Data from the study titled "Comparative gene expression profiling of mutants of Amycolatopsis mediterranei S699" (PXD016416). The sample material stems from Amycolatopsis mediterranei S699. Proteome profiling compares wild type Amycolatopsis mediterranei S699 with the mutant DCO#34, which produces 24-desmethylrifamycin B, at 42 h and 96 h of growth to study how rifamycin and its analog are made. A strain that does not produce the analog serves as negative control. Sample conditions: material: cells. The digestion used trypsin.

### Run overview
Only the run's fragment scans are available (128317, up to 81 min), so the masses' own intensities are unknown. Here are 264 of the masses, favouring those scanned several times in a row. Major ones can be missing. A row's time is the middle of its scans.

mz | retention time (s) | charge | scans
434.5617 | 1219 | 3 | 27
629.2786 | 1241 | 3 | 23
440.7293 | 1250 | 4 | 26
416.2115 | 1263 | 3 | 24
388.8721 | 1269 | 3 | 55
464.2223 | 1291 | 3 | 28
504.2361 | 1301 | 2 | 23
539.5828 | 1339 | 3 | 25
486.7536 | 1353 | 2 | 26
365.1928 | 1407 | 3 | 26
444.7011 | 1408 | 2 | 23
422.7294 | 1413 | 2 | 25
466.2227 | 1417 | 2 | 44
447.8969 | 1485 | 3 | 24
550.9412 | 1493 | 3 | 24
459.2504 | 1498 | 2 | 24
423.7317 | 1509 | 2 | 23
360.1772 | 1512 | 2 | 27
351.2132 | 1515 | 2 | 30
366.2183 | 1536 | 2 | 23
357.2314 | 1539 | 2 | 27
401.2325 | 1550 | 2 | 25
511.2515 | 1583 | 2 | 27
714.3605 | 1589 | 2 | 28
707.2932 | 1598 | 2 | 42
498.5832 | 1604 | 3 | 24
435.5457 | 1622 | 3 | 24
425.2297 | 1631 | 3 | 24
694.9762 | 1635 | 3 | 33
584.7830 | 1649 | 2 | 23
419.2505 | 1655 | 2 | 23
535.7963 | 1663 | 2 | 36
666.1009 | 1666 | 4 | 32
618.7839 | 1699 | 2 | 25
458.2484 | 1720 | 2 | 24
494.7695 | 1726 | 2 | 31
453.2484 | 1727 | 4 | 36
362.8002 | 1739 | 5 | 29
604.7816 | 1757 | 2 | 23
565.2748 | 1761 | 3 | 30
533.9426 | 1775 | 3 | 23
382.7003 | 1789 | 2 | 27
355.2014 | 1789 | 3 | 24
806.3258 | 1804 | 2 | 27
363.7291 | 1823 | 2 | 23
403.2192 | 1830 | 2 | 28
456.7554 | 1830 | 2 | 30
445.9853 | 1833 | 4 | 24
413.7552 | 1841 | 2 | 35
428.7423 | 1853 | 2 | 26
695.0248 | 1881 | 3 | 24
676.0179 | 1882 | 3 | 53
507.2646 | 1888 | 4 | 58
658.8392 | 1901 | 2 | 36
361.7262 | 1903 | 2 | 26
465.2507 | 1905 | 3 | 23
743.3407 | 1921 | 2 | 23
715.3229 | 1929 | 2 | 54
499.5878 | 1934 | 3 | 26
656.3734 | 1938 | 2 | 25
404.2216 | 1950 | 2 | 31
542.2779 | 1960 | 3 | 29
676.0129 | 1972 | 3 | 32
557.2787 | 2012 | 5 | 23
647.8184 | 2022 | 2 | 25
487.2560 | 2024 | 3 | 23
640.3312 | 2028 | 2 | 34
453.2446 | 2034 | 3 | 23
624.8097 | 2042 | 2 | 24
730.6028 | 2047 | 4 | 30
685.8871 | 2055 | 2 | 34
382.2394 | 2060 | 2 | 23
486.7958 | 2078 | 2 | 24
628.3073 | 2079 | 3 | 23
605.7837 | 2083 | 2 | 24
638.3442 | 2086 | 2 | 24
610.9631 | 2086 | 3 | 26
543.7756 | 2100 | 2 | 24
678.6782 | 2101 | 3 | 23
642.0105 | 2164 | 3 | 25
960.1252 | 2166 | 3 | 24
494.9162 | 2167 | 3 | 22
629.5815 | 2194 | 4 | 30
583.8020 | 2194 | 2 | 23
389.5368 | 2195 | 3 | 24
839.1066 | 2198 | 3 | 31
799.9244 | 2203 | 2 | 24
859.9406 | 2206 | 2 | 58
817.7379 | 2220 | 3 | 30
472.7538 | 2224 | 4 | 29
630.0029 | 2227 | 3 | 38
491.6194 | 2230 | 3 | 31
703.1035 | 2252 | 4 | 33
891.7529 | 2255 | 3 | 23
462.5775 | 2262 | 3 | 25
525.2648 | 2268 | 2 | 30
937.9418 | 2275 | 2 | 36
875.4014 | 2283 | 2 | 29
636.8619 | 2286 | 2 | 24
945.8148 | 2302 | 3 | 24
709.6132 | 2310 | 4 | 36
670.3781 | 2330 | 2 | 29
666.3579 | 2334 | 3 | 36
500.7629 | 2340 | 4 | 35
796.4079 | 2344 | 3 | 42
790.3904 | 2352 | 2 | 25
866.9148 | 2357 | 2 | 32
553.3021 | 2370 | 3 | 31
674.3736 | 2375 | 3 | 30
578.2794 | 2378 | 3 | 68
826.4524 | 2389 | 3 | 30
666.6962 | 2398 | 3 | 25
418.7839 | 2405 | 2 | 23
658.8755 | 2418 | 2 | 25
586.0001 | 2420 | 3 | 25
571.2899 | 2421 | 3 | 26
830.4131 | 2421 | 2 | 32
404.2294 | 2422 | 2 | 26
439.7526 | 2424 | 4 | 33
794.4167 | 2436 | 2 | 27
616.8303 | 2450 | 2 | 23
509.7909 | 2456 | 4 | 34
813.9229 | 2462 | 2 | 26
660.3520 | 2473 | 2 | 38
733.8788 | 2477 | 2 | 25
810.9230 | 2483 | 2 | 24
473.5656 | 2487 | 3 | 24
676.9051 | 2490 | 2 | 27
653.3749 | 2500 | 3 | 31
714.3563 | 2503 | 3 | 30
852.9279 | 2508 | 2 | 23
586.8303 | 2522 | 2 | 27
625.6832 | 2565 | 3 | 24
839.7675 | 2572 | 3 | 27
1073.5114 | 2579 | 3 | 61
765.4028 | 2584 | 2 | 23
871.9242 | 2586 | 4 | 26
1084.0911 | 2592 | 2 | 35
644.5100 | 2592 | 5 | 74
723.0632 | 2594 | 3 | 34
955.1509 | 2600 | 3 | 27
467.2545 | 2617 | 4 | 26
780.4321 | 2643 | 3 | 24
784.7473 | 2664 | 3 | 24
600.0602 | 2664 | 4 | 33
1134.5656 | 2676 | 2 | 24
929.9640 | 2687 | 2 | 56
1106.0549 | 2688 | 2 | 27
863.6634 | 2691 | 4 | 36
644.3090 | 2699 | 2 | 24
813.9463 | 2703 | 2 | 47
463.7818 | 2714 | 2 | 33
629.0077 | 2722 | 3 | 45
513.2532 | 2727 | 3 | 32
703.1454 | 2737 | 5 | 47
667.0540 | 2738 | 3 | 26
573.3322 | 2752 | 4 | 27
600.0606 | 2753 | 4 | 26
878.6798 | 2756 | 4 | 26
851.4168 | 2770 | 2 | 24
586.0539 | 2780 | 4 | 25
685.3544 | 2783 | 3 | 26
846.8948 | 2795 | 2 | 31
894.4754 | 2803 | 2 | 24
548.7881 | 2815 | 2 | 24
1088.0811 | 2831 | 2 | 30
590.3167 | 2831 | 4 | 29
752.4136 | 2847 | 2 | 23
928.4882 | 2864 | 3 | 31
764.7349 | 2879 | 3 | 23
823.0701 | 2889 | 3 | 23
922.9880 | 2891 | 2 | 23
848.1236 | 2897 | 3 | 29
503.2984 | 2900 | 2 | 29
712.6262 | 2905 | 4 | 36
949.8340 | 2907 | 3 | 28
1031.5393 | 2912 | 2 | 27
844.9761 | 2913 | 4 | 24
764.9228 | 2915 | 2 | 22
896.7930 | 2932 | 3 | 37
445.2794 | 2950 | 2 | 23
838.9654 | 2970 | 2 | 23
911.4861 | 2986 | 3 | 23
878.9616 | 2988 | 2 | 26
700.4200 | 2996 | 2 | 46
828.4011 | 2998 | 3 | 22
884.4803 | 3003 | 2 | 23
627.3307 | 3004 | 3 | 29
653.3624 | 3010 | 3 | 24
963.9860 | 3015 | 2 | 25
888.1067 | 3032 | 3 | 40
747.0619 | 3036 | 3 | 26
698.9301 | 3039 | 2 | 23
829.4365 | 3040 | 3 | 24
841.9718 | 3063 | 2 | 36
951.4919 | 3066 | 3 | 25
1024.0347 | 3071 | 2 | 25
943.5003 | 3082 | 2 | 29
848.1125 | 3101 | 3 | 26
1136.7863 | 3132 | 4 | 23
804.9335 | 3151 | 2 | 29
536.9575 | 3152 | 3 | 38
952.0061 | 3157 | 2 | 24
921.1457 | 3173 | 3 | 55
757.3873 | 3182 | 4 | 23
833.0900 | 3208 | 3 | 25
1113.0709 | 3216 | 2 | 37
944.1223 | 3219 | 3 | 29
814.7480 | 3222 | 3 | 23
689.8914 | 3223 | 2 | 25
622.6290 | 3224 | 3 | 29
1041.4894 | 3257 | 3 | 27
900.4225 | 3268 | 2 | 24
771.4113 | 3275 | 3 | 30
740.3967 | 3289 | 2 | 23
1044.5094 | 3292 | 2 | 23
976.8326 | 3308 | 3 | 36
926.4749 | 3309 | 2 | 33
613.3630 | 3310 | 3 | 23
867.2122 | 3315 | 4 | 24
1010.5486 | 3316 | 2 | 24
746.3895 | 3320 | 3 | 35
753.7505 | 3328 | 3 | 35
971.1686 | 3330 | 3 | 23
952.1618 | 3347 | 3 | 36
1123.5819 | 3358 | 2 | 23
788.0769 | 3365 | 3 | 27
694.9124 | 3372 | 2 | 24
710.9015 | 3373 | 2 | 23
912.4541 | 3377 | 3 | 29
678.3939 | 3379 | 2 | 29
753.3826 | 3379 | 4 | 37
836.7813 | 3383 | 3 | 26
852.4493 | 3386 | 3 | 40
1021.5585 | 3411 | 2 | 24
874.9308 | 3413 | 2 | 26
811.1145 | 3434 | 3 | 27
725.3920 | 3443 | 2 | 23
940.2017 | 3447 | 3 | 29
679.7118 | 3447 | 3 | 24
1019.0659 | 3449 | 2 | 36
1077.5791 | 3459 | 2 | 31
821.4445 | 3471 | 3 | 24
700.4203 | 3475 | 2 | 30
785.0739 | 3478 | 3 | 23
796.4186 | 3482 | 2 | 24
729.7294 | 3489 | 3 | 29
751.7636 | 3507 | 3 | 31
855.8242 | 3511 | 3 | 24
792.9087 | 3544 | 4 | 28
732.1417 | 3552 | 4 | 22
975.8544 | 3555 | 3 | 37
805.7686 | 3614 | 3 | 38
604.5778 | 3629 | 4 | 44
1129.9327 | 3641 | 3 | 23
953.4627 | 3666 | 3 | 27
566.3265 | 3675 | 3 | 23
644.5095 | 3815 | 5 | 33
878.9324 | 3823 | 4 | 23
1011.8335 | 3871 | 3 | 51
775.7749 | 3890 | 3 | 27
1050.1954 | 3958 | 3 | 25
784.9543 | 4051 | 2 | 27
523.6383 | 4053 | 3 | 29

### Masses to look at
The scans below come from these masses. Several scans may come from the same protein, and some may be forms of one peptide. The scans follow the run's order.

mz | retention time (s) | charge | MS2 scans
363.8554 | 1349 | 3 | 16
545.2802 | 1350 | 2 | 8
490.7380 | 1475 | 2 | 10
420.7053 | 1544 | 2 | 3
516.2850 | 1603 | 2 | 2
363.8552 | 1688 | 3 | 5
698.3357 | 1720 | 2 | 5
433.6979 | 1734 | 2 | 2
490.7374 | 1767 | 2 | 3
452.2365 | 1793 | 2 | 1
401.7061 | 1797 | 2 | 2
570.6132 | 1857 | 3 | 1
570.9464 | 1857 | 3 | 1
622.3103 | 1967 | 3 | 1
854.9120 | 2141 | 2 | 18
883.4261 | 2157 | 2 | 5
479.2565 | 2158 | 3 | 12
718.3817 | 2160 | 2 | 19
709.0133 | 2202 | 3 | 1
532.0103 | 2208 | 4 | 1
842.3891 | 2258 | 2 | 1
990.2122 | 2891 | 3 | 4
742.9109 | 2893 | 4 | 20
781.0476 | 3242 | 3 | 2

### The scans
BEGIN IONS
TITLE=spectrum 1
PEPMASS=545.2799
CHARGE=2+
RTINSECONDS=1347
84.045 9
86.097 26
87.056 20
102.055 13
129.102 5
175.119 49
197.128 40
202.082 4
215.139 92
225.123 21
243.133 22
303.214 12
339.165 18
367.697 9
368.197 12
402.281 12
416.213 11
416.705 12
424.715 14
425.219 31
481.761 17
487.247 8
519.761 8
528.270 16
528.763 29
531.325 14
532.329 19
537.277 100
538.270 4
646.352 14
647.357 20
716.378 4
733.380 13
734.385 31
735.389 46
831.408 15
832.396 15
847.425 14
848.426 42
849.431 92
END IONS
Best match: ELNSDEVKR
ID confidence: secure
Lower-ranked matches: none
Source protein: Sulfurtransferase (RAM_46225, A0A9R0P7P1)
Peaks accounted for:
| m/z | ion |
|---|---|
| 84.045 | immonium E-H2O |
| 86.097 | immonium L/I |
| 87.056 | immonium N |
| 102.055 | a1 |
| 175.119 | y1 |
| 215.139 | a2 |
| 225.123 | b2-H2O |
| 243.133 | b2 |
| 303.214 | y2 |
| 339.165 | b3-H2O |
| 402.281 | y3 |
| 531.325 | y4 |
| 646.352 | y5 |
| 733.380 | y6 |
| 847.425 | y7 |

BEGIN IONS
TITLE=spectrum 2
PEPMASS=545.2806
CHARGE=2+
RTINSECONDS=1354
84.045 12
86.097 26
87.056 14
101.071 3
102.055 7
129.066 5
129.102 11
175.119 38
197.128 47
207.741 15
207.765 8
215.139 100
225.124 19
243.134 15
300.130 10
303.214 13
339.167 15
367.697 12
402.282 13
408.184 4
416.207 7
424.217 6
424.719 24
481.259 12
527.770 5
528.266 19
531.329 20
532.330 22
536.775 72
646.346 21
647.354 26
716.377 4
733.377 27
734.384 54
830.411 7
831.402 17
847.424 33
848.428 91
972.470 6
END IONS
The same precursor as scan 1 and at about the same time. The peaks in common include scan 1's b2, y1, y2, y3, y4, y5, y6 and y7.
Best match: ELNSDEVKR
ID confidence: secure
Lower-ranked matches: none
Source protein: Sulfurtransferase (RAM_46225, A0A9R0P7P1)
Peaks accounted for:
| m/z | ion |
|---|---|
| 84.045 | immonium E-H2O |
| 86.097 | immonium L/I |
| 87.056 | immonium N |
| 102.055 | a1 |
| 175.119 | y1 |
| 215.139 | a2 |
| 225.124 | b2-H2O |
| 243.134 | b2 |
| 303.214 | y2 |
| 339.167 | b3-H2O |
| 402.282 | y3 |
| 424.217 | y7(2+) |
| 531.329 | y4 |
| 646.346 | y5 |
| 733.377 | y6 |
| 847.424 | y7 |

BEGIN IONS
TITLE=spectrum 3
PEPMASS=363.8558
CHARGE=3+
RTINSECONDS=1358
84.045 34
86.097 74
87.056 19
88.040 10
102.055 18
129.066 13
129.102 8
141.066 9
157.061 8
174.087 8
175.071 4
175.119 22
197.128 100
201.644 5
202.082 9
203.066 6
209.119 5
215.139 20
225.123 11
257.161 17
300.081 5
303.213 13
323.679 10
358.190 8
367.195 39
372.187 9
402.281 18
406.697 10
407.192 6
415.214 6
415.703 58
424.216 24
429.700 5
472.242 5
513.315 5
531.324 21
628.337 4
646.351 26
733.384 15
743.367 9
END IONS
The same neutral mass as scan 1, at another charge and at about the same time. Shared peaks include that scan's y1, y2, y3, y4, y5 and y6.
Best match: ELNSDEVKR
ID confidence: secure
Lower-ranked matches: none
Source protein: Sulfurtransferase (RAM_46225, A0A9R0P7P1)
Peaks accounted for:
| m/z | ion |
|---|---|
| 84.045 | immonium E-H2O |
| 86.097 | immonium L/I |
| 87.056 | immonium N |
| 88.040 | immonium D |
| 102.055 | a1 |
| 174.087 | NS-CO internal |
| 175.071 | SD-CO internal |
| 175.119 | y1 |
| 201.644 | y3(2+) |
| 202.082 | NS internal |
| 203.066 | SD internal |
| 215.139 | a2 |
| 225.123 | b2-H2O |
| 257.161 | y4-H2O(2+) |
| 303.213 | y2 |
| 323.679 | y5(2+) |
| 358.190 | y6-H2O(2+) |
| 367.195 | y6(2+) |
| 402.281 | y3 |
| 415.214 | y7-H2O(2+) |
| 415.703 | y7-NH3(2+) |
| 424.216 | y7(2+) |
| 472.242 | y8-NH3(2+) |
| 513.315 | y4-H2O |
| 531.324 | y4 |
| 628.337 | y5-H2O |
| 646.351 | y5 |
| 733.384 | y6 |

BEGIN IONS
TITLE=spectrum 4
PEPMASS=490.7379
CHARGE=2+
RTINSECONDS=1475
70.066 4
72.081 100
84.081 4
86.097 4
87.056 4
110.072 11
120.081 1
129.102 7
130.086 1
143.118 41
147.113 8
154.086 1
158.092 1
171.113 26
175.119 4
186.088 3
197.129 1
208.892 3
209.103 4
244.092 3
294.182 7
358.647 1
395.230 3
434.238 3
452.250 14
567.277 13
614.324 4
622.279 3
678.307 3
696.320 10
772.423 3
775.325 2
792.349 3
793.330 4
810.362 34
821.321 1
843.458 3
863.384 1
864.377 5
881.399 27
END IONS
Best match: VANEDGTFK
ID confidence: secure
Lower-ranked matches: none
Source protein: Sulfurtransferase (RAM_46225, A0A9R0P7P1)
Peaks accounted for:
| m/z | ion |
|---|---|
| 72.081 | immonium V |
| 84.081 | immonium K-NH3 |
| 87.056 | immonium N |
| 120.081 | immonium F |
| 129.102 | y1-H2O |
| 130.086 | y1-NH3 |
| 143.118 | a2 |
| 147.113 | y1 |
| 158.092 | AN-CO internal |
| 171.113 | b2 |
| 186.088 | AN internal |
| 244.092 | NE internal |
| 294.182 | y2 |
| 395.230 | y3 |
| 434.238 | y4-H2O |
| 452.250 | y4 |
| 567.277 | y5 |
| 678.307 | y6-H2O |
| 696.320 | y6 |
| 792.349 | y7-H2O |
| 793.330 | y7-NH3 |
| 810.362 | y7 |
| 863.384 | y8-H2O |
| 864.377 | y8-NH3 |
| 881.399 | y8 |

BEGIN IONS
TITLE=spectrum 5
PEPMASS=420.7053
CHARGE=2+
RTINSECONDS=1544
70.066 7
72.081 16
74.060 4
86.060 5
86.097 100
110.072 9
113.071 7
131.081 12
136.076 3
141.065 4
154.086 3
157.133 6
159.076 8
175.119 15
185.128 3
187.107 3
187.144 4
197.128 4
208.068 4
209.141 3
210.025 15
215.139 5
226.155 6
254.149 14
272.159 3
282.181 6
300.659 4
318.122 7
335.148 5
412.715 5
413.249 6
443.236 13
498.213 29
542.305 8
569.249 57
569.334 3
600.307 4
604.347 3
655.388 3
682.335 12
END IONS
Best match: GTIAYC[Carbamidomethyl]R
ID confidence: secure
Lower-ranked matches: none
Source protein: Sulfurtransferase (RAM_46225, A0A9R0P7P1)
Peaks accounted for:
| m/z | ion |
|---|---|
| 74.060 | immonium T |
| 86.097 | immonium L/I |
| 131.081 | a2 |
| 136.076 | immonium Y |
| 141.065 | b2-H2O |
| 157.133 | IA-CO internal |
| 159.076 | b2 |
| 175.119 | y1 |
| 185.128 | IA internal |
| 187.144 | TI-CO internal |
| 197.128 | TI-H2O internal |
| 215.139 | TI internal |
| 254.149 | b3-H2O |
| 272.159 | b3 |
| 318.122 | y2-NH3 |
| 335.148 | y2 |
| 498.213 | y3 |
| 569.249 | y4 |
| 682.335 | y5 |

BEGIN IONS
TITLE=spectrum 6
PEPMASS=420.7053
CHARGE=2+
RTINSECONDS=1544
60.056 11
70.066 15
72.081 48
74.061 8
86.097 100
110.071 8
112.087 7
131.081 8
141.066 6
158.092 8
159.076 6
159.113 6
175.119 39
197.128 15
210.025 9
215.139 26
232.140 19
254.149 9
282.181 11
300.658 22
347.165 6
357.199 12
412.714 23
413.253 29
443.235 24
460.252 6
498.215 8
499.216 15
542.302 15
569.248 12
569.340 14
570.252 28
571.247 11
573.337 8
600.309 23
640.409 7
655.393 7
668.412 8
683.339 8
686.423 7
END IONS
The same precursor as scan 5 and at about the same time. The peaks in common include that scan's b2, y1, y3 and y4.
Best match: GTIAYC[Carbamidomethyl]R
ID confidence: probable
Lower-ranked matches: none
Source protein: Sulfurtransferase (RAM_46225, A0A9R0P7P1)
Peaks accounted for:
| m/z | ion |
|---|---|
| 74.061 | immonium T |
| 86.097 | immonium L/I |
| 112.087 | immonium R-NH3 |
| 131.081 | a2 |
| 141.066 | b2-H2O |
| 158.092 | y1-NH3 |
| 159.076 | b2 |
| 175.119 | y1 |
| 254.149 | b3-H2O |
| 498.215 | y3 |
| 569.248 | y4 |

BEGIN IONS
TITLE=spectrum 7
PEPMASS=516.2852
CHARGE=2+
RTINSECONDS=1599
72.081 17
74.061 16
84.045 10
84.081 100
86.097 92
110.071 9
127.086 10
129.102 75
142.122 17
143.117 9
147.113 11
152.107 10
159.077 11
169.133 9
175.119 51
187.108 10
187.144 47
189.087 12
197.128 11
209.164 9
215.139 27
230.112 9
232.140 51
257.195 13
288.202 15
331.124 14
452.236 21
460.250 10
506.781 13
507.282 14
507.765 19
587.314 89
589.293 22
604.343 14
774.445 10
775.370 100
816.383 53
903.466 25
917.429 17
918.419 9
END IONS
Best match: KKWELDGR
ID confidence: secure
Lower-ranked matches: none
Source protein: Sulfurtransferase (RAM_46225, A0A9R0P7P1)
Peaks accounted for:
| m/z | ion |
|---|---|
| 84.045 | immonium E-H2O |
| 84.081 | immonium K-NH3 |
| 86.097 | immonium L/I |
| 175.119 | y1 |
| 232.140 | y2 |
| 257.195 | b2 |
| 452.236 | y7(2+) |
| 460.250 | y4 |
| 507.282 | parent-H2O(2+) |
| 507.765 | parent-NH3(2+) |
| 589.293 | y5 |
| 775.370 | y6 |
| 903.466 | y7 |

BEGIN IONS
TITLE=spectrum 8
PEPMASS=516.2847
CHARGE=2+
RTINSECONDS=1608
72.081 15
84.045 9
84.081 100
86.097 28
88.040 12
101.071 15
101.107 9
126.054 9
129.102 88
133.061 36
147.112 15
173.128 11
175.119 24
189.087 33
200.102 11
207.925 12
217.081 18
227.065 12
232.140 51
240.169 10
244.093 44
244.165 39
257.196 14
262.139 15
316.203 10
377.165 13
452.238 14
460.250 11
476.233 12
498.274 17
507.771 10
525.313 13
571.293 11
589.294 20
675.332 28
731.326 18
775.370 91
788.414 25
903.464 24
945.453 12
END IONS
The same precursor as scan 7 and at about the same time. The peaks in common include scan 7's b2, y1, y2, y4, y5, y6, y7 and y7(2+).
Best match: KKWELDGR
ID confidence: secure
Lower-ranked matches: none
Source protein: Sulfurtransferase (RAM_46225, A0A9R0P7P1)
Peaks accounted for:
| m/z | ion |
|---|---|
| 84.045 | immonium E-H2O |
| 84.081 | immonium K-NH3 |
| 86.097 | immonium L/I |
| 88.040 | immonium D |
| 101.107 | a1 |
| 175.119 | y1 |
| 232.140 | y2 |
| 240.169 | b2-NH3 |
| 257.196 | b2 |
| 452.238 | y7(2+) |
| 460.250 | y4 |
| 507.771 | parent-NH3(2+) |
| 589.294 | y5 |
| 775.370 | y6 |
| 903.464 | y7 |
Probably co-isolated: DQLAQVDDK, 2+, precursor 516.25. Ions: y1 147.112, b2 244.093, y2 262.139, y3 377.165, y4 476.233, y6 675.332, y7 788.414

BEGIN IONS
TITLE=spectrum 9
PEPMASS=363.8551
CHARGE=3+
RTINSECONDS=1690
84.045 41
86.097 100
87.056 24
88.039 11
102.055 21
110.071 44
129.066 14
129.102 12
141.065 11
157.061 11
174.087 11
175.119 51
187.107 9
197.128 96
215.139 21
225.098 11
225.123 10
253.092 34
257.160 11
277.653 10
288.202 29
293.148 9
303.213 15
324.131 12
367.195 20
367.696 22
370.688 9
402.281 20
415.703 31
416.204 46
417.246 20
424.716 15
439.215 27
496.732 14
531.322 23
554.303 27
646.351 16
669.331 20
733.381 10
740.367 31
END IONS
The same neutral mass as scan 1, in a different charge state, but 6 min later. The peaks in common include that scan's y1, y2, y3, y4, y5 and y6.
Best match: ELNSDEVKR
ID confidence: secure
Lower-ranked matches: none
Source protein: Sulfurtransferase (RAM_46225, A0A9R0P7P1)
Peaks accounted for:
| m/z | ion |
|---|---|
| 84.045 | immonium E-H2O |
| 86.097 | immonium L/I |
| 87.056 | immonium N |
| 88.039 | immonium D |
| 102.055 | a1 |
| 175.119 | y1 |
| 215.139 | a2 |
| 225.123 | b2-H2O |
| 257.160 | y4-H2O(2+) |
| 303.213 | y2 |
| 367.195 | y6(2+) |
| 402.281 | y3 |
| 415.703 | y7-NH3(2+) |
| 531.322 | y4 |
| 646.351 | y5 |
| 733.381 | y6 |

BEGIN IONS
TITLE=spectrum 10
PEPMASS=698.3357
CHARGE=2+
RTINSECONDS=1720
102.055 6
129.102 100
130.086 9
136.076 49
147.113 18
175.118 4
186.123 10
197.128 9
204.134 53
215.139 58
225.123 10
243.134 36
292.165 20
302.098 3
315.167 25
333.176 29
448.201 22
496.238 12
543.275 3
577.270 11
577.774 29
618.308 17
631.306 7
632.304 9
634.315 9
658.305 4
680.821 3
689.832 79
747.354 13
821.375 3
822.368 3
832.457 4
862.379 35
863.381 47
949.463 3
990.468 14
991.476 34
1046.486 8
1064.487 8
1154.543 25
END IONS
Best match: ELYKDEGIDEGK
ID confidence: secure
Lower-ranked matches: none
Source protein: Sulfurtransferase (RAM_46225, A0A9R0P7P1)
Peaks accounted for:
| m/z | ion |
|---|---|
| 102.055 | a1 |
| 129.102 | y1-H2O |
| 130.086 | y1-NH3 |
| 136.076 | immonium Y |
| 147.113 | y1 |
| 186.123 | y2-H2O |
| 204.134 | y2 |
| 215.139 | a2 |
| 225.123 | b2-H2O |
| 243.134 | b2 |
| 292.165 | YK internal |
| 302.098 | DEG internal |
| 315.167 | y3-H2O |
| 333.176 | y3 |
| 448.201 | y4 |
| 543.275 | y5-H2O |
| 577.270 | y10(2+) |
| 618.308 | y6 |
| 631.306 | b5-H2O |
| 747.354 | y7 |
| 862.379 | y8 |
| 990.468 | y9 |

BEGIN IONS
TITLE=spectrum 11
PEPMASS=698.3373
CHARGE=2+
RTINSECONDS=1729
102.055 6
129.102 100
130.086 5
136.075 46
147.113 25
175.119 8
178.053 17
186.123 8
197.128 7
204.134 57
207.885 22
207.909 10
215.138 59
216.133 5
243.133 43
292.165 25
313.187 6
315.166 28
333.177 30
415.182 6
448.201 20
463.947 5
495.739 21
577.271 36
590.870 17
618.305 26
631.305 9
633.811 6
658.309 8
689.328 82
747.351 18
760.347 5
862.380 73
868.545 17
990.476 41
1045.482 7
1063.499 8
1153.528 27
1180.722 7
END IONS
The same precursor as scan 10 and at about the same time. The peaks in common include scan 10's y2, y3, y4, y6, y7, y8, y9 and y10(2+).
Best match: ELYKDEGIDEGK
ID confidence: secure
Lower-ranked matches: none
Source protein: Sulfurtransferase (RAM_46225, A0A9R0P7P1)
Peaks accounted for:
| m/z | ion |
|---|---|
| 102.055 | a1 |
| 129.102 | y1-H2O |
| 130.086 | y1-NH3 |
| 136.075 | immonium Y |
| 147.113 | y1 |
| 186.123 | y2-H2O |
| 204.134 | y2 |
| 215.138 | a2 |
| 243.133 | b2 |
| 292.165 | YK internal |
| 315.166 | y3-H2O |
| 333.177 | y3 |
| 415.182 | DEGI internal |
| 448.201 | y4 |
| 495.739 | y9(2+) |
| 577.271 | y10(2+) |
| 618.305 | y6 |
| 631.305 | b5-H2O |
| 633.811 | y11(2+) |
| 689.328 | parent-H2O(2+) |
| 747.351 | y7 |
| 760.347 | b6-H2O |
| 862.380 | y8 |
| 990.476 | y9 |
| 1045.482 | b9-H2O |
| 1063.499 | b9 |
| 1153.528 | y10 |

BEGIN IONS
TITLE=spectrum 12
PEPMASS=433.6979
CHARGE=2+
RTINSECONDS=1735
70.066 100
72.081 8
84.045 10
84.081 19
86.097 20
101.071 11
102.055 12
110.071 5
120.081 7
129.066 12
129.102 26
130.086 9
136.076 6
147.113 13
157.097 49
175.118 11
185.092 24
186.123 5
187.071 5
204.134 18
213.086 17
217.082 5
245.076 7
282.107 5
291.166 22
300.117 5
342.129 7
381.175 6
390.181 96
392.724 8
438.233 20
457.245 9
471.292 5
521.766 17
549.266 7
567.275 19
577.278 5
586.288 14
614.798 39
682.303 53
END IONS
Best match: SPDEFSGK
ID confidence: secure
Lower-ranked matches: none
Source protein: Sulfurtransferase (RAM_46225, A0A9R0P7P1)
Peaks accounted for:
| m/z | ion |
|---|---|
| 70.066 | immonium P |
| 84.045 | immonium E-H2O |
| 84.081 | immonium K-NH3 |
| 102.055 | immonium E |
| 120.081 | immonium F |
| 129.102 | y1-H2O |
| 130.086 | y1-NH3 |
| 147.113 | y1 |
| 157.097 | a2 |
| 185.092 | b2 |
| 186.123 | y2-H2O |
| 204.134 | y2 |
| 213.086 | PD internal |
| 217.082 | DE-CO internal |
| 245.076 | DE internal |
| 282.107 | b3-H2O |
| 291.166 | y3 |
| 300.117 | b3 |
| 342.129 | PDE internal |
| 381.175 | y7-H2O(2+) |
| 390.181 | y7(2+) |
| 438.233 | y4 |
| 549.266 | y5-H2O |
| 567.275 | y5 |
| 682.303 | y6 |

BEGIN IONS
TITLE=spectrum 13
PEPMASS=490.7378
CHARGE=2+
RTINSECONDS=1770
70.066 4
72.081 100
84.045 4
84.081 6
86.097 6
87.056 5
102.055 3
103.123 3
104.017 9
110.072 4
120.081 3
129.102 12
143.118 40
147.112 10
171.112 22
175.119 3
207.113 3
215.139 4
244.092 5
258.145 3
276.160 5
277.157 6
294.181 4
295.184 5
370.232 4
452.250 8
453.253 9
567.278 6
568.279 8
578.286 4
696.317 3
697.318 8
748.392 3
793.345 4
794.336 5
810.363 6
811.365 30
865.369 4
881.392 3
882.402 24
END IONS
Same precursor as scan 4, but 5 min later. The peaks in common include scan 4's b2, y1, y2, y4, y5, y6, y7 and y8.
Best match: VANEDGTFK
ID confidence: secure
Lower-ranked matches: none
Source protein: Sulfurtransferase (RAM_46225, A0A9R0P7P1)
Peaks accounted for:
| m/z | ion |
|---|---|
| 72.081 | immonium V |
| 84.045 | immonium E-H2O |
| 84.081 | immonium K-NH3 |
| 87.056 | immonium N |
| 102.055 | immonium E |
| 120.081 | immonium F |
| 129.102 | y1-H2O |
| 143.118 | a2 |
| 147.112 | y1 |
| 171.112 | b2 |
| 244.092 | NE internal |
| 277.157 | y2-NH3 |
| 294.181 | y2 |
| 452.250 | y4 |
| 567.278 | y5 |
| 696.317 | y6 |
| 810.363 | y7 |
| 881.392 | y8 |

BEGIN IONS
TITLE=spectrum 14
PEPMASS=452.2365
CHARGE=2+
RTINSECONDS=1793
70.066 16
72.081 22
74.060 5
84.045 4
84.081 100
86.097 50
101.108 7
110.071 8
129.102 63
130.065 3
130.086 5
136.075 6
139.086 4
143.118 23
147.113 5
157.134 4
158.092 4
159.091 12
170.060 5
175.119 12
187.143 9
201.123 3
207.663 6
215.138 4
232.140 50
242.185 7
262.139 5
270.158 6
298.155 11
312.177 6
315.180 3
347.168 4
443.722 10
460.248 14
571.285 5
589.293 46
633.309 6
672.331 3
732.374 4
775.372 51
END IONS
Against scan 8, this peptide measures about 128.10 Da lighter. Recurring here: that scan's y1, y2, y4, y5 and y6.
Best match: KWELDGR
ID confidence: secure
Lower-ranked matches: none
Source protein: Sulfurtransferase (RAM_46225, A0A9R0P7P1)
Peaks accounted for:
| m/z | ion |
|---|---|
| 84.045 | immonium E-H2O |
| 84.081 | immonium K-NH3 |
| 86.097 | immonium L/I |
| 101.108 | a1 |
| 158.092 | y1-NH3 |
| 159.091 | immonium W |
| 175.119 | y1 |
| 232.140 | y2 |
| 298.155 | b2-NH3 |
| 315.180 | b2 |
| 347.168 | y3 |
| 443.722 | parent-NH3(2+) |
| 460.248 | y4 |
| 571.285 | y5-H2O |
| 589.293 | y5 |
| 672.331 | b5 |
| 775.372 | y6 |

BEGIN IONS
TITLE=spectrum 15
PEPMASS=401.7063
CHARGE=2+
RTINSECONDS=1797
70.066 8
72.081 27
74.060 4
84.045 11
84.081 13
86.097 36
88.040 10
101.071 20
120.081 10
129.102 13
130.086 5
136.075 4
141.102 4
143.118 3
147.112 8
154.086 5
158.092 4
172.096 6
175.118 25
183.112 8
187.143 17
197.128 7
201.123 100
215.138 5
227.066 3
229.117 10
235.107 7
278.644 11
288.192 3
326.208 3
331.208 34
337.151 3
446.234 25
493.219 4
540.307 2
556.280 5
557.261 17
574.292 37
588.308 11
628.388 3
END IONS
Best match: DLQDGVR
ID confidence: favoured
Lower-ranked matches: none
Source protein: Sulfurtransferase (RAM_46225, A0A9R0P7P1), if the peptide is right
Peaks accounted for:
| m/z | ion |
|---|---|
| 72.081 | immonium V |
| 84.045 | immonium Q-NH3 |
| 86.097 | immonium L/I |
| 88.040 | a1 |
| 101.071 | immonium Q |
| 158.092 | y1-NH3 |
| 175.118 | y1 |
| 201.123 | a2 |
| 229.117 | b2 |
| 278.644 | y5-H2O(2+) |
| 331.208 | y3 |
| 446.234 | y4 |
| 556.280 | y5-H2O |
| 557.261 | y5-NH3 |
| 574.292 | y5 |

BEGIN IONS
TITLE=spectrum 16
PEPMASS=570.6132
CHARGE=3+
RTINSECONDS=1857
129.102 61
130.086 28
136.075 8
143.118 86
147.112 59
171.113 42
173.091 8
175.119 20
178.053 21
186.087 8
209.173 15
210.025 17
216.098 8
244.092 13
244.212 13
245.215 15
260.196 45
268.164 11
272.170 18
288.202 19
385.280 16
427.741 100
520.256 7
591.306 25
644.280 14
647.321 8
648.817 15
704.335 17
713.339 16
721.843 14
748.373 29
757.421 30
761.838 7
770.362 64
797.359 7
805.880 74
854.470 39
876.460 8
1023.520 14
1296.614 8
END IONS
Compared with scan 4, the neutral mass is about 729.36 Da heavier. Recurring here: scan 4's b2 and y1. Moved by the same mass: scan 4's y2 to 1023.520 (y8 here), y5 to 1296.614 (y11 here).
Best match: VANEDGTFKTEEEIK
ID confidence: secure
Lower-ranked matches: none
Source protein: Sulfurtransferase (RAM_46225, A0A9R0P7P1)
Peaks accounted for:
| m/z | ion |
|---|---|
| 129.102 | y1-H2O |
| 130.086 | y1-NH3 |
| 143.118 | a2 |
| 147.112 | y1 |
| 171.113 | b2 |
| 186.087 | AN internal |
| 216.098 | NE-CO internal |
| 244.092 | NE internal |
| 260.196 | y2 |
| 591.306 | y10(2+) |
| 647.321 | y5 |
| 648.817 | y11(2+) |
| 704.335 | y12-H2O(2+) |
| 713.339 | y12(2+) |
| 748.373 | y6 |
| 761.838 | y13-NH3(2+) |
| 770.362 | y13(2+) |
| 797.359 | y14-NH3(2+) |
| 805.880 | y14(2+) |
| 876.460 | y7 |
| 1023.520 | y8 |
| 1296.614 | y11 |

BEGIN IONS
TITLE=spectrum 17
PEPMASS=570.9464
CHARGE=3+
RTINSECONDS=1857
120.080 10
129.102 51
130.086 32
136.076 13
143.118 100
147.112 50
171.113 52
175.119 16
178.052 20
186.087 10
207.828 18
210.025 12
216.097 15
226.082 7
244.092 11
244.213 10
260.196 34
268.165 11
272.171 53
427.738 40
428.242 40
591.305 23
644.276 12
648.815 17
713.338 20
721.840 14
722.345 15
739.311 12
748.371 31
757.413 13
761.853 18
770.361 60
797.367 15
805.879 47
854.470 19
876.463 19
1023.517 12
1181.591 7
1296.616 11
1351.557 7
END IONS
Best match: VANEDGTFKTEEEIK selected as M+1
ID confidence: secure
Lower-ranked matches: none
Source protein: Sulfurtransferase (RAM_46225, A0A9R0P7P1)
Peaks accounted for:
| m/z | ion |
|---|---|
| 120.080 | immonium F |
| 129.102 | y1-H2O |
| 130.086 | y1-NH3 |
| 143.118 | a2 |
| 147.112 | y1 |
| 171.113 | b2 |
| 186.087 | AN internal |
| 216.097 | NE-CO internal |
| 226.082 | NE-H2O internal |
| 244.092 | NE internal |
| 260.196 | y2 |
| 591.305 | y10(2+) |
| 648.815 | y11(2+) |
| 713.338 | y12(2+) |
| 748.371 | y6 |
| 761.853 | y13-NH3(2+) |
| 770.361 | y13(2+) |
| 797.367 | y14-NH3(2+) |
| 805.879 | y14(2+) |
| 876.463 | y7 |
| 1181.591 | y10 |
| 1296.616 | y11 |

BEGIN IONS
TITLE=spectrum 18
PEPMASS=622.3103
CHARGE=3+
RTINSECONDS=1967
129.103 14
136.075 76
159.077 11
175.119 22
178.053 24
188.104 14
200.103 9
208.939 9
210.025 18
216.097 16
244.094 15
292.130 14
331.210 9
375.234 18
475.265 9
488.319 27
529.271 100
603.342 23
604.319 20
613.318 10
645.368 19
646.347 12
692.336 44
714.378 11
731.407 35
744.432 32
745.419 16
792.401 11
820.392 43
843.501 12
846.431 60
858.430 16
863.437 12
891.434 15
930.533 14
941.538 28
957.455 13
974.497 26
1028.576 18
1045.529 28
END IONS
Best match: RAATEYQAQDQDLSLR
ID confidence: secure
Lower-ranked matches: none
Source protein: Sulfurtransferase (RAM_46225, A0A9R0P7P1)
Peaks accounted for:
| m/z | ion |
|---|---|
| 136.075 | immonium Y |
| 175.119 | y1 |
| 200.103 | QA internal |
| 292.130 | YQ internal |
| 375.234 | y3 |
| 488.319 | y4 |
| 529.271 | b5 |
| 603.342 | y5 |
| 692.336 | b6 |
| 714.378 | y6-NH3 |
| 731.407 | y6 |
| 792.401 | a7 |
| 820.392 | b7 |
| 846.431 | y7 |
| 863.437 | a8 |
| 891.434 | b8 |
| 957.455 | y8-NH3 |
| 974.497 | y8 |
| 1045.529 | y9 |
Probably co-isolated: GEGASVVAVTAAGR, 2+, precursor 622.83. Ions: b3 244.094, y5 475.265, y7 645.368, y8 744.432, y9 843.501, y10 930.533

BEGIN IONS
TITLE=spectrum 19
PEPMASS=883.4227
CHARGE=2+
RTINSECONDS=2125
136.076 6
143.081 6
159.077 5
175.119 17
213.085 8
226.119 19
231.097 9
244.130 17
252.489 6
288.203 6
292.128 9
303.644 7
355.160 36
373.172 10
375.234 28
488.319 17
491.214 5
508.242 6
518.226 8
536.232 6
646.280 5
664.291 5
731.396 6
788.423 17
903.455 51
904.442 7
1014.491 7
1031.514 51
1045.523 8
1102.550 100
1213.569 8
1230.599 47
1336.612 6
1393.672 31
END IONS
Against scan 18, the neutral mass is about 99.08 Da lighter. The peaks in common include scan 18's y1, y3 and y4.
Best match: AATEYQAQDQD[Carbamidomethyl]LSLR
ID confidence: favoured
Lower-ranked matches: none
Source protein: Sulfurtransferase (RAM_46225, A0A9R0P7P1), if the peptide is right
Peaks accounted for:
| m/z | ion |
|---|---|
| 136.076 | immonium Y |
| 143.081 | b2 |
| 175.119 | y1 |
| 213.085 | TE-H2O internal |
| 226.119 | b3-H2O |
| 231.097 | TE internal |
| 244.130 | b3 |
| 288.203 | y2 |
| 292.128 | YQ internal |
| 355.160 | b4-H2O |
| 373.172 | b4 |
| 375.234 | y3 |
| 488.319 | y4 |
| 508.242 | a5 |
| 518.226 | b5-H2O |
| 536.232 | b5 |
| 646.280 | b6-H2O |
| 664.291 | b6 |
| 788.423 | y6 |
| 903.455 | y7 |
| 1014.491 | y8-NH3 |
| 1031.514 | y8 |
| 1102.550 | y9 |
| 1213.569 | y10-NH3 |
| 1230.599 | y10 |
| 1393.672 | y11 |

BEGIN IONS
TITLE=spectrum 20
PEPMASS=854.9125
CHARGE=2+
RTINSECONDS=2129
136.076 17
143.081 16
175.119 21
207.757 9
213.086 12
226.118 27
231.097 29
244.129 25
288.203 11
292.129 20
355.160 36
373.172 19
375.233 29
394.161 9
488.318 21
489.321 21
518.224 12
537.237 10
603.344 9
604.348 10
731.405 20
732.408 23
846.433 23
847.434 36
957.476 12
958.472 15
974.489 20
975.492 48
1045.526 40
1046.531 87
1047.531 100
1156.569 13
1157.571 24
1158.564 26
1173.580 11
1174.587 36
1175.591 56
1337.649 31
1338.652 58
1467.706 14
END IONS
Against scan 18, the neutral mass is about 156.10 Da lighter. Recurring here: that scan's y1, y3, y4, y5, y6, y7, y8 and y9. Moved by the same mass: that scan's b5 to 373.172 (b4 here).
Best match: AATEYQAQDQDLSLR
ID confidence: secure
Lower-ranked matches: none
Source protein: Sulfurtransferase (RAM_46225, A0A9R0P7P1)
Peaks accounted for:
| m/z | ion |
|---|---|
| 136.076 | immonium Y |
| 143.081 | b2 |
| 175.119 | y1 |
| 226.118 | b3-H2O |
| 244.129 | b3 |
| 288.203 | y2 |
| 355.160 | b4-H2O |
| 373.172 | b4 |
| 375.233 | y3 |
| 394.161 | TEY internal |
| 488.318 | y4 |
| 518.224 | b5-H2O |
| 603.344 | y5 |
| 731.405 | y6 |
| 846.433 | y7 |
| 974.489 | y8 |
| 1045.526 | y9 |
| 1173.580 | y10 |

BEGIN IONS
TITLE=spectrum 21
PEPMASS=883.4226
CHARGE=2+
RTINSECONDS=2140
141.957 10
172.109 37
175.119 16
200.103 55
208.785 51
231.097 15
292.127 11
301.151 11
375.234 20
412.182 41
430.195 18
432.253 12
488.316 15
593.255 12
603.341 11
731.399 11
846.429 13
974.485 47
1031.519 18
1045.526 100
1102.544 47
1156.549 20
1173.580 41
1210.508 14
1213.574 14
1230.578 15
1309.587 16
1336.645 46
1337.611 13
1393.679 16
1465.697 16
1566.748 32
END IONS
Relative to scan 20, the neutral mass is about 57.02 Da heavier. Shared peaks include scan 20's y3, y4, y5, y6, y7, y8, y9 and y10. Moved by the same mass: scan 20's b2 to 200.103, b3 to 301.151, b4 to 430.195.
Best match: [Carbamidomethyl]-AATEYQAQDQDLSLR
ID confidence: favoured
Lower-ranked matches: none
Source protein: Sulfurtransferase (RAM_46225, A0A9R0P7P1), if the peptide is right
Peaks accounted for:
| m/z | ion |
|---|---|
| 172.109 | a2 |
| 175.119 | y1 |
| 200.103 | b2 |
| 231.097 | TE internal |
| 292.127 | YQ internal |
| 301.151 | b3 |
| 375.234 | y3 |
| 412.182 | b4-H2O |
| 430.195 | b4 |
| 488.316 | y4 |
| 593.255 | b5 |
| 603.341 | y5 |
| 731.399 | y6 |
| 846.429 | y7 |
| 974.485 | y8 |
| 1045.526 | y9 |
| 1156.549 | y10-NH3 |
| 1173.580 | y10 |
| 1336.645 | y11 |
| 1465.697 | y12 |
| 1566.748 | y13 |

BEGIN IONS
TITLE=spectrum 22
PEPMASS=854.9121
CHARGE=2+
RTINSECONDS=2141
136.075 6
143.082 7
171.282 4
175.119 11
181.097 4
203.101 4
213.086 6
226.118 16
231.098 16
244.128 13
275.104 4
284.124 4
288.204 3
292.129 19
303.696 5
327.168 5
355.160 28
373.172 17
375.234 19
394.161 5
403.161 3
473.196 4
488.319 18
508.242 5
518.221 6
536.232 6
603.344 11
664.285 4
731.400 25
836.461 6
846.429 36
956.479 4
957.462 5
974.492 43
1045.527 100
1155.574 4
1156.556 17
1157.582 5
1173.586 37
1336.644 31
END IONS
The same precursor as scan 20 and at about the same time. Recurring here: scan 20's y3, y4, y5, y6, y7, y8, y9 and y10.
Best match: AATEYQAQDQDLSLR
ID confidence: secure
Lower-ranked matches: none
Source protein: Sulfurtransferase (RAM_46225, A0A9R0P7P1)
Peaks accounted for:
| m/z | ion |
|---|---|
| 136.075 | immonium Y |
| 143.082 | b2 |
| 175.119 | y1 |
| 203.101 | TE-CO internal |
| 213.086 | TE-H2O internal |
| 226.118 | b3-H2O |
| 231.098 | TE internal |
| 244.128 | b3 |
| 288.204 | y2 |
| 292.129 | YQ internal |
| 355.160 | b4-H2O |
| 373.172 | b4 |
| 375.234 | y3 |
| 394.161 | TEY internal |
| 488.319 | y4 |
| 508.242 | a5 |
| 518.221 | b5-H2O |
| 536.232 | b5 |
| 603.344 | y5 |
| 664.285 | b6 |
| 731.400 | y6 |
| 846.429 | y7 |
| 956.479 | y8-H2O |
| 957.462 | y8-NH3 |
| 974.492 | y8 |
| 1045.527 | y9 |
| 1155.574 | y10-H2O |
| 1156.556 | y10-NH3 |
| 1173.586 | y10 |
| 1336.644 | y11 |

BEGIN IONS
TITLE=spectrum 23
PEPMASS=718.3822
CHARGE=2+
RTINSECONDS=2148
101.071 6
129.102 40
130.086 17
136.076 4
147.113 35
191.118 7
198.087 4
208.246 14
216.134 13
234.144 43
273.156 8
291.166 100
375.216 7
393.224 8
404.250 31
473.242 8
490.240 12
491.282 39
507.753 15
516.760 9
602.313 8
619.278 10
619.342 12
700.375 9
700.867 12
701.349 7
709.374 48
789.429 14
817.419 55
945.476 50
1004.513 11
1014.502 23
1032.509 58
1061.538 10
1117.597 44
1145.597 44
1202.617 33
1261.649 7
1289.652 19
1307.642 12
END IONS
Best match: AFRDEVVQSIGSK
ID confidence: secure
Lower-ranked matches: none
Source protein: Sulfurtransferase (RAM_46225, A0A9R0P7P1)
Peaks accounted for:
| m/z | ion |
|---|---|
| 101.071 | immonium Q |
| 129.102 | y1-H2O |
| 130.086 | y1-NH3 |
| 147.113 | y1 |
| 191.118 | a2 |
| 216.134 | y2-H2O |
| 234.144 | y2 |
| 273.156 | y3-H2O |
| 291.166 | y3 |
| 375.216 | b3 |
| 404.250 | y4 |
| 473.242 | b8(2+) |
| 490.240 | b4 |
| 491.282 | y5 |
| 507.753 | b9-H2O(2+) |
| 516.760 | b9(2+) |
| 602.313 | y6-NH3 |
| 619.278 | b5 |
| 619.342 | y6 |
| 709.374 | parent-H2O(2+) |
| 789.429 | a7 |
| 817.419 | b7 |
| 945.476 | b8 |
| 1004.513 | a9 |
| 1014.502 | b9-H2O |
| 1032.509 | b9 |
| 1061.538 | y10 |
| 1117.597 | a10 |
| 1145.597 | b10 |
| 1202.617 | b11 |
| 1261.649 | a12 |
| 1289.652 | b12 |

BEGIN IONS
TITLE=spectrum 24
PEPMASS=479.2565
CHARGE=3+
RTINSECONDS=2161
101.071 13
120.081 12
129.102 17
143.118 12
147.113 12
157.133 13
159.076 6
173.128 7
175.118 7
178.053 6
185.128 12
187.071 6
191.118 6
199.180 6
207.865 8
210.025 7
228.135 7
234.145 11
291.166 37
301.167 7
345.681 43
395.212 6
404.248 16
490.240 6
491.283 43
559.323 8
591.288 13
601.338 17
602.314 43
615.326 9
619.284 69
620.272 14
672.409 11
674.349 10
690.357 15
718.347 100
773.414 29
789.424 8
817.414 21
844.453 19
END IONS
The same neutral mass as scan 23, in a different charge state and at about the same time. Recurring here: scan 23's b4, b5, b7, y1, y2, y3, y4 and y5.
Best match: AFRDEVVQSIGSK
ID confidence: secure
Lower-ranked matches: none
Source protein: Sulfurtransferase (RAM_46225, A0A9R0P7P1)
Peaks accounted for:
| m/z | ion |
|---|---|
| 101.071 | immonium Q |
| 120.081 | immonium F |
| 129.102 | y1-H2O |
| 147.113 | y1 |
| 191.118 | a2 |
| 228.135 | VQ internal |
| 234.145 | y2 |
| 291.166 | y3 |
| 301.167 | y6-H2O(2+) |
| 404.248 | y4 |
| 490.240 | b4 |
| 491.283 | y5 |
| 591.288 | a5 |
| 601.338 | y6-H2O |
| 602.314 | y6-NH3 |
| 619.284 | b5 |
| 674.349 | y12-NH3(2+) |
| 690.357 | a6 |
| 718.347 | b6 |
| 789.424 | a7 |
| 817.414 | b7 |

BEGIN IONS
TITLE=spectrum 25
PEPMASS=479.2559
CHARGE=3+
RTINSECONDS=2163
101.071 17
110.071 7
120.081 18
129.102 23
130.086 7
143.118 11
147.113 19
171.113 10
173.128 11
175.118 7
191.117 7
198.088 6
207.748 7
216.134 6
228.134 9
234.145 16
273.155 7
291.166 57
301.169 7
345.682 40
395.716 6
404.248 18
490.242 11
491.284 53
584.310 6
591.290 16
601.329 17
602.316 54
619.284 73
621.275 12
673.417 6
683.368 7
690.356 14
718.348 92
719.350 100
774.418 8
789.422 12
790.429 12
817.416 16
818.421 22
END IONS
Same precursor as scan 24 and at about the same time. Recurring here: scan 24's b5, b6, b7, y1, y2, y3, y4 and y5.
Best match: AFRDEVVQSIGSK
ID confidence: secure
Lower-ranked matches: none
Source protein: Sulfurtransferase (RAM_46225, A0A9R0P7P1)
Peaks accounted for:
| m/z | ion |
|---|---|
| 101.071 | immonium Q |
| 120.081 | immonium F |
| 129.102 | y1-H2O |
| 130.086 | y1-NH3 |
| 143.118 | IG-CO internal |
| 147.113 | y1 |
| 171.113 | IG internal |
| 191.117 | a2 |
| 216.134 | y2-H2O |
| 228.134 | VQ internal |
| 234.145 | y2 |
| 273.155 | y3-H2O |
| 291.166 | y3 |
| 301.169 | y6-H2O(2+) |
| 404.248 | y4 |
| 490.242 | b4 |
| 491.284 | y5 |
| 591.290 | a5 |
| 601.329 | y6-H2O |
| 602.316 | y6-NH3 |
| 619.284 | b5 |
| 690.356 | a6 |
| 718.348 | b6 |
| 789.422 | a7 |
| 817.416 | b7 |

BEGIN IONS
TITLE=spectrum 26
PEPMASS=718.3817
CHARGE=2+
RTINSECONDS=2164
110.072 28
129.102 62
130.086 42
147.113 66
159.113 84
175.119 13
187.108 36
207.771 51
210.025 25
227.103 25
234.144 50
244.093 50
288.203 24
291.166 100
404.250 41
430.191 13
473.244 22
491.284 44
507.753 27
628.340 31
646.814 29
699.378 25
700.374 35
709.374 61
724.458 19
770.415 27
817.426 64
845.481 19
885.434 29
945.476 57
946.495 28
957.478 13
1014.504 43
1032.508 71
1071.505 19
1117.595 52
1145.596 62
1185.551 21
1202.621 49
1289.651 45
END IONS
Same precursor as scan 23 and at about the same time. Shared peaks include scan 23's b10, b11, b12, y1, y2, y3, y4 and y5.
Best match: AFRDEVVQSIGSK
ID confidence: secure
Lower-ranked matches: none
Source protein: Sulfurtransferase (RAM_46225, A0A9R0P7P1)
Peaks accounted for:
| m/z | ion |
|---|---|
| 129.102 | y1-H2O |
| 130.086 | y1-NH3 |
| 147.113 | y1 |
| 234.144 | y2 |
| 291.166 | y3 |
| 404.250 | y4 |
| 473.244 | b8(2+) |
| 491.284 | y5 |
| 507.753 | b9-H2O(2+) |
| 709.374 | parent-H2O(2+) |
| 817.426 | b7 |
| 945.476 | b8 |
| 1014.504 | b9-H2O |
| 1032.508 | b9 |
| 1117.595 | a10 |
| 1145.596 | b10 |
| 1202.621 | b11 |
| 1289.651 | b12 |

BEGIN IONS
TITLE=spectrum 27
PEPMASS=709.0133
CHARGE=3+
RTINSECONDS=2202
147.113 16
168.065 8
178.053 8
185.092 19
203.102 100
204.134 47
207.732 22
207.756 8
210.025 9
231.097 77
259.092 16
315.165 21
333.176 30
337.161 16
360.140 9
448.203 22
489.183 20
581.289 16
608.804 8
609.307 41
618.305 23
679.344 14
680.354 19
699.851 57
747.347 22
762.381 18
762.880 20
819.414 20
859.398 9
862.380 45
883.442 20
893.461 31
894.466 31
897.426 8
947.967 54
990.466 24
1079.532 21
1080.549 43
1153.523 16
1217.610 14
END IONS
Relative to scan 11, the neutral mass is about 729.36 Da heavier. Shared peaks include scan 11's y2, y3, y4, y6, y7, y8, y9 and y10.
Best match: TEEEIKELYKDEGIDEGK
ID confidence: secure
Lower-ranked matches: none
Source protein: Sulfurtransferase (RAM_46225, A0A9R0P7P1)
Peaks accounted for:
| m/z | ion |
|---|---|
| 147.113 | y1 |
| 203.102 | a2 |
| 204.134 | y2 |
| 231.097 | b2 |
| 259.092 | EE internal |
| 315.165 | y3-H2O |
| 333.176 | y3 |
| 360.140 | b3 |
| 448.203 | y4 |
| 489.183 | b4 |
| 618.305 | y6 |
| 747.347 | y7 |
| 762.381 | y13(2+) |
| 762.880 | y13(2+) M+1 |
| 859.398 | b7 |
| 862.380 | y8 |
| 883.442 | y15(2+) |
| 947.967 | y16(2+) |
| 990.466 | y9 |
| 1153.523 | y10 |

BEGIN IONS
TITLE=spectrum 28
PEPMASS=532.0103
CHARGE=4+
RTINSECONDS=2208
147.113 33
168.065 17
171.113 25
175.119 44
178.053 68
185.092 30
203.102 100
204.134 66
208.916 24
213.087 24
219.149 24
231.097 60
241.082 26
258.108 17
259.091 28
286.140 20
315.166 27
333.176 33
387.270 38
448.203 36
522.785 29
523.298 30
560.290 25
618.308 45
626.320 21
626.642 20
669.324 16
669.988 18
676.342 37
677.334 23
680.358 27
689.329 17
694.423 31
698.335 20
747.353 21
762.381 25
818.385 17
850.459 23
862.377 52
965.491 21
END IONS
The same neutral mass as scan 27, at another charge and at about the same time. The peaks in common include that scan's y1, y2, y3, y4, y6, y7, y8 and y13(2+).
Best match: TEEEIKELYKDEGIDEGK
ID confidence: secure
Lower-ranked matches: none
Source protein: Sulfurtransferase (RAM_46225, A0A9R0P7P1)
Peaks accounted for:
| m/z | ion |
|---|---|
| 147.113 | y1 |
| 171.113 | GI internal |
| 203.102 | a2 |
| 204.134 | y2 |
| 213.087 | b2-H2O |
| 231.097 | b2 |
| 241.082 | EE-H2O internal |
| 259.091 | EE internal |
| 286.140 | GID internal |
| 315.166 | y3-H2O |
| 333.176 | y3 |
| 448.203 | y4 |
| 618.308 | y6 |
| 689.329 | y12-H2O(2+) |
| 698.335 | y12(2+) |
| 747.353 | y7 |
| 762.381 | y13(2+) |
| 862.377 | y8 |

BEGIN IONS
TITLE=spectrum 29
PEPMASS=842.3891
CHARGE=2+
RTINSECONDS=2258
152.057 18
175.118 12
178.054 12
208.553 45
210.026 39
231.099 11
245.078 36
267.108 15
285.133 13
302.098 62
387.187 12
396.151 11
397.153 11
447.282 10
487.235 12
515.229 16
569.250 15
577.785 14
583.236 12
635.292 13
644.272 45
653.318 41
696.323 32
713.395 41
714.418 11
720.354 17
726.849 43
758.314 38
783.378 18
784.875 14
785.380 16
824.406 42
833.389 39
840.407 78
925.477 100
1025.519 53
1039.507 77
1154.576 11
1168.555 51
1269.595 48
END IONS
Best match: DEGIDEGKGTIAYC[Carbamidomethyl]R
ID confidence: secure
Lower-ranked matches: none
Source protein: Sulfurtransferase (RAM_46225, A0A9R0P7P1)
Peaks accounted for:
| m/z | ion |
|---|---|
| 175.118 | y1 |
| 245.078 | b2 |
| 302.098 | b3 |
| 569.250 | y4 |
| 577.785 | y10(2+) |
| 635.292 | y11(2+) |
| 720.354 | y13(2+) |
| 783.378 | y6 |
| 784.875 | y14(2+) |
| 785.380 | y14(2+) M+1 |
| 833.389 | parent-H2O(2+) |
| 840.407 | y7 |
| 1025.519 | y9 |
| 1154.576 | y10 |
| 1168.555 | b12-H2O |
| 1269.595 | y11 |

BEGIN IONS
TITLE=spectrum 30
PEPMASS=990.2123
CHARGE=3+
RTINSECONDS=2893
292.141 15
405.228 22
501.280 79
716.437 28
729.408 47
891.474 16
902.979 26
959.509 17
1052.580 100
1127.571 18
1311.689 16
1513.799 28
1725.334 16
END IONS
Best match: LLAPAHLPQEQSQVPGHIPGALNVPWAK
ID confidence: uncertain
Lower-ranked matches: none
Source protein: Sulfurtransferase (RAM_46225, A0A9R0P7P1), if the peptide is right
Peaks accounted for:
| m/z | ion |
|---|---|
| 292.141 | PGH internal |
| 405.228 | PGHI internal |
| 501.280 | y4 |
| 716.437 | b7 |
| 1052.580 | y10 |

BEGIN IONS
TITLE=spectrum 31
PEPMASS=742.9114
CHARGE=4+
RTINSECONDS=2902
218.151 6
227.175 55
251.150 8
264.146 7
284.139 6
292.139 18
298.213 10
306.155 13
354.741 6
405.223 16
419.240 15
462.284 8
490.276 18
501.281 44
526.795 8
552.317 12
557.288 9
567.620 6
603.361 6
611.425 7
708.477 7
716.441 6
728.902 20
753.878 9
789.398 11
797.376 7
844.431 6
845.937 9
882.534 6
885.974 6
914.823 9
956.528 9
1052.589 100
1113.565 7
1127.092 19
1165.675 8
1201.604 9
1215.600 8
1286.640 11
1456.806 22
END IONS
Best match: LLAPAHLPQEQSQVPGHIPGALNVPWAK
ID confidence: probable
Lower-ranked matches: none
Source protein: Sulfurtransferase (RAM_46225, A0A9R0P7P1)
Peaks accounted for:
| m/z | ion |
|---|---|
| 218.151 | y2 |
| 227.175 | b2 |
| 251.150 | HL internal |
| 284.139 | PW internal |
| 292.139 | PGH internal |
| 298.213 | b3 |
| 306.155 | PAH internal |
| 405.223 | PGHI internal |
| 419.240 | PAHL internal |
| 462.284 | b9-H2O(2+) |
| 501.281 | y4 |
| 526.795 | y10(2+) |
| 552.317 | PGALNV internal |
| 603.361 | b6 |
| 716.441 | b7 |
| 728.902 | y14(2+) |
| 885.974 | y17(2+) |
| 914.823 | y26(3+) |
| 1052.589 | y10 |
| 1127.092 | y21(2+) |
| 1165.675 | y11 |
| 1456.806 | y14 |

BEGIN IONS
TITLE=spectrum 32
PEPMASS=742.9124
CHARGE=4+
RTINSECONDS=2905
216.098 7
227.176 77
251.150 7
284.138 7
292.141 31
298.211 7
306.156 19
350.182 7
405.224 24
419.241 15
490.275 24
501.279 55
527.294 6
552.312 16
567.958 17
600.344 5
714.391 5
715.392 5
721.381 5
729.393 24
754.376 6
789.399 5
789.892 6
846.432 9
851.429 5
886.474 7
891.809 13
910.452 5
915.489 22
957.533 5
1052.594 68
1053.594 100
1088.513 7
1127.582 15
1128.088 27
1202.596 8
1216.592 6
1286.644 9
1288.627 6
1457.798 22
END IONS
Same precursor as scan 31 and at about the same time. Recurring here: scan 31's b2, b3, y4 and y10.
Best match: LLAPAHLPQEQSQVPGHIPGALNVPWAK
ID confidence: uncertain
Lower-ranked matches: none
Source protein: Sulfurtransferase (RAM_46225, A0A9R0P7P1), if the peptide is right
Peaks accounted for:
| m/z | ion |
|---|---|
| 216.098 | QS internal |
| 227.176 | b2 |
| 251.150 | y4(2+) |
| 284.138 | PW internal |
| 292.141 | PGH internal |
| 298.211 | b3 |
| 306.156 | PAH internal |
| 405.224 | PGHI internal |
| 419.241 | PAHL internal |
| 501.279 | y4 |
| 527.294 | b10-NH3(2+) |
| 552.312 | PGALNV internal |
| 600.344 | y5 |
| 714.391 | y6 |
| 1052.594 | y10 |
| 1053.594 | b10-NH3 |

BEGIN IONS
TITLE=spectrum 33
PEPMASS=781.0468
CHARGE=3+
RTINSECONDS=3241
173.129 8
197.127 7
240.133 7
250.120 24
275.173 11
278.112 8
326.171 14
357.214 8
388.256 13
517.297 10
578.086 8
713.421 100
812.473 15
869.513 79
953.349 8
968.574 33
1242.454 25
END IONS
Best match: NYDGSWTEYGSLVGVPVELGAK
ID confidence: probable
Lower-ranked matches: none
Source protein: Sulfurtransferase (RAM_46225, A0A9R0P7P1)
Peaks accounted for:
| m/z | ion |
|---|---|
| 197.127 | VP internal |
| 250.120 | a2 |
| 275.173 | y3 |
| 278.112 | b2 |
| 326.171 | PVE internal |
| 357.214 | y7(2+) |
| 388.256 | y4 |
| 517.297 | y5 |
| 713.421 | y7 |
| 812.473 | y8 |
| 869.513 | y9 |
| 953.349 | b8 |
| 968.574 | y10 |
| 1242.454 | b11-H2O |

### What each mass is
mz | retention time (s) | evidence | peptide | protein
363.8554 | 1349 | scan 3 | ELNSDEVKR | Sulfurtransferase (A0A9R0P7P1)
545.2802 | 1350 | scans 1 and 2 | ELNSDEVKR | Sulfurtransferase (A0A9R0P7P1)
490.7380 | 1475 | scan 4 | VANEDGTFK | Sulfurtransferase (A0A9R0P7P1)
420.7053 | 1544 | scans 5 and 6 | GTIAYC[Carbamidomethyl]R | Sulfurtransferase (A0A9R0P7P1)
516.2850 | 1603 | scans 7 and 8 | KKWELDGR | Sulfurtransferase (A0A9R0P7P1)
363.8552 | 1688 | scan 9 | ELNSDEVKR | Sulfurtransferase (A0A9R0P7P1)
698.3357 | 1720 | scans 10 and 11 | ELYKDEGIDEGK | Sulfurtransferase (A0A9R0P7P1)
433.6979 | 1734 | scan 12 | SPDEFSGK | Sulfurtransferase (A0A9R0P7P1)
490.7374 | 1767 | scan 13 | VANEDGTFK | Sulfurtransferase (A0A9R0P7P1)
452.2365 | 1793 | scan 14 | KWELDGR | Sulfurtransferase (A0A9R0P7P1)
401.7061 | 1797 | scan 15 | DLQDGVR (uncertain) | Sulfurtransferase (A0A9R0P7P1), if the peptide is right
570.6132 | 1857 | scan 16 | VANEDGTFKTEEEIK | Sulfurtransferase (A0A9R0P7P1)
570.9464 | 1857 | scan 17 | VANEDGTFKTEEEIK selected as M+1 | Sulfurtransferase (A0A9R0P7P1)
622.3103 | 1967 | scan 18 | RAATEYQAQDQDLSLR | Sulfurtransferase (A0A9R0P7P1)
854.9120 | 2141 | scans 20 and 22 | AATEYQAQDQDLSLR | Sulfurtransferase (A0A9R0P7P1)
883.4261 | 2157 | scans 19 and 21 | AATEYQAQDQD[Carbamidomethyl]LSLR (uncertain) | Sulfurtransferase (A0A9R0P7P1), if the peptide is right
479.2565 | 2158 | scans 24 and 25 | AFRDEVVQSIGSK | Sulfurtransferase (A0A9R0P7P1)
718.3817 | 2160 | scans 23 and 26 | AFRDEVVQSIGSK | Sulfurtransferase (A0A9R0P7P1)
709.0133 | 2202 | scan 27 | TEEEIKELYKDEGIDEGK | Sulfurtransferase (A0A9R0P7P1)
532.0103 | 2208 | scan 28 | TEEEIKELYKDEGIDEGK | Sulfurtransferase (A0A9R0P7P1)
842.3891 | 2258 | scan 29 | DEGIDEGKGTIAYC[Carbamidomethyl]R | Sulfurtransferase (A0A9R0P7P1)
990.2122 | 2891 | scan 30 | LLAPAHLPQEQSQVPGHIPGALNVPWAK (uncertain) | Sulfurtransferase (A0A9R0P7P1), if the peptide is right
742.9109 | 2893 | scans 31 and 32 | LLAPAHLPQEQSQVPGHIPGALNVPWAK | Sulfurtransferase (A0A9R0P7P1)
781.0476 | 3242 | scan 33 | NYDGSWTEYGSLVGVPVELGAK | Sulfurtransferase (A0A9R0P7P1)

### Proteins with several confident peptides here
- Scans 1, 2, 3, 4, 5, 6, 7, 8, 9, 10, 11, 12, 13, 14, 16, 17, 18, 20, 22, 23, 24, 25, 26, 27, 28, 29, 31 and 33: 15 peptides of Sulfurtransferase (RAM_46225, A0A9R0P7P1). These scans cover residues 114-158, 165-234 and 257-278 of its 278 residues. Scans 15, 19, 21, 30 and 32 may belong here too.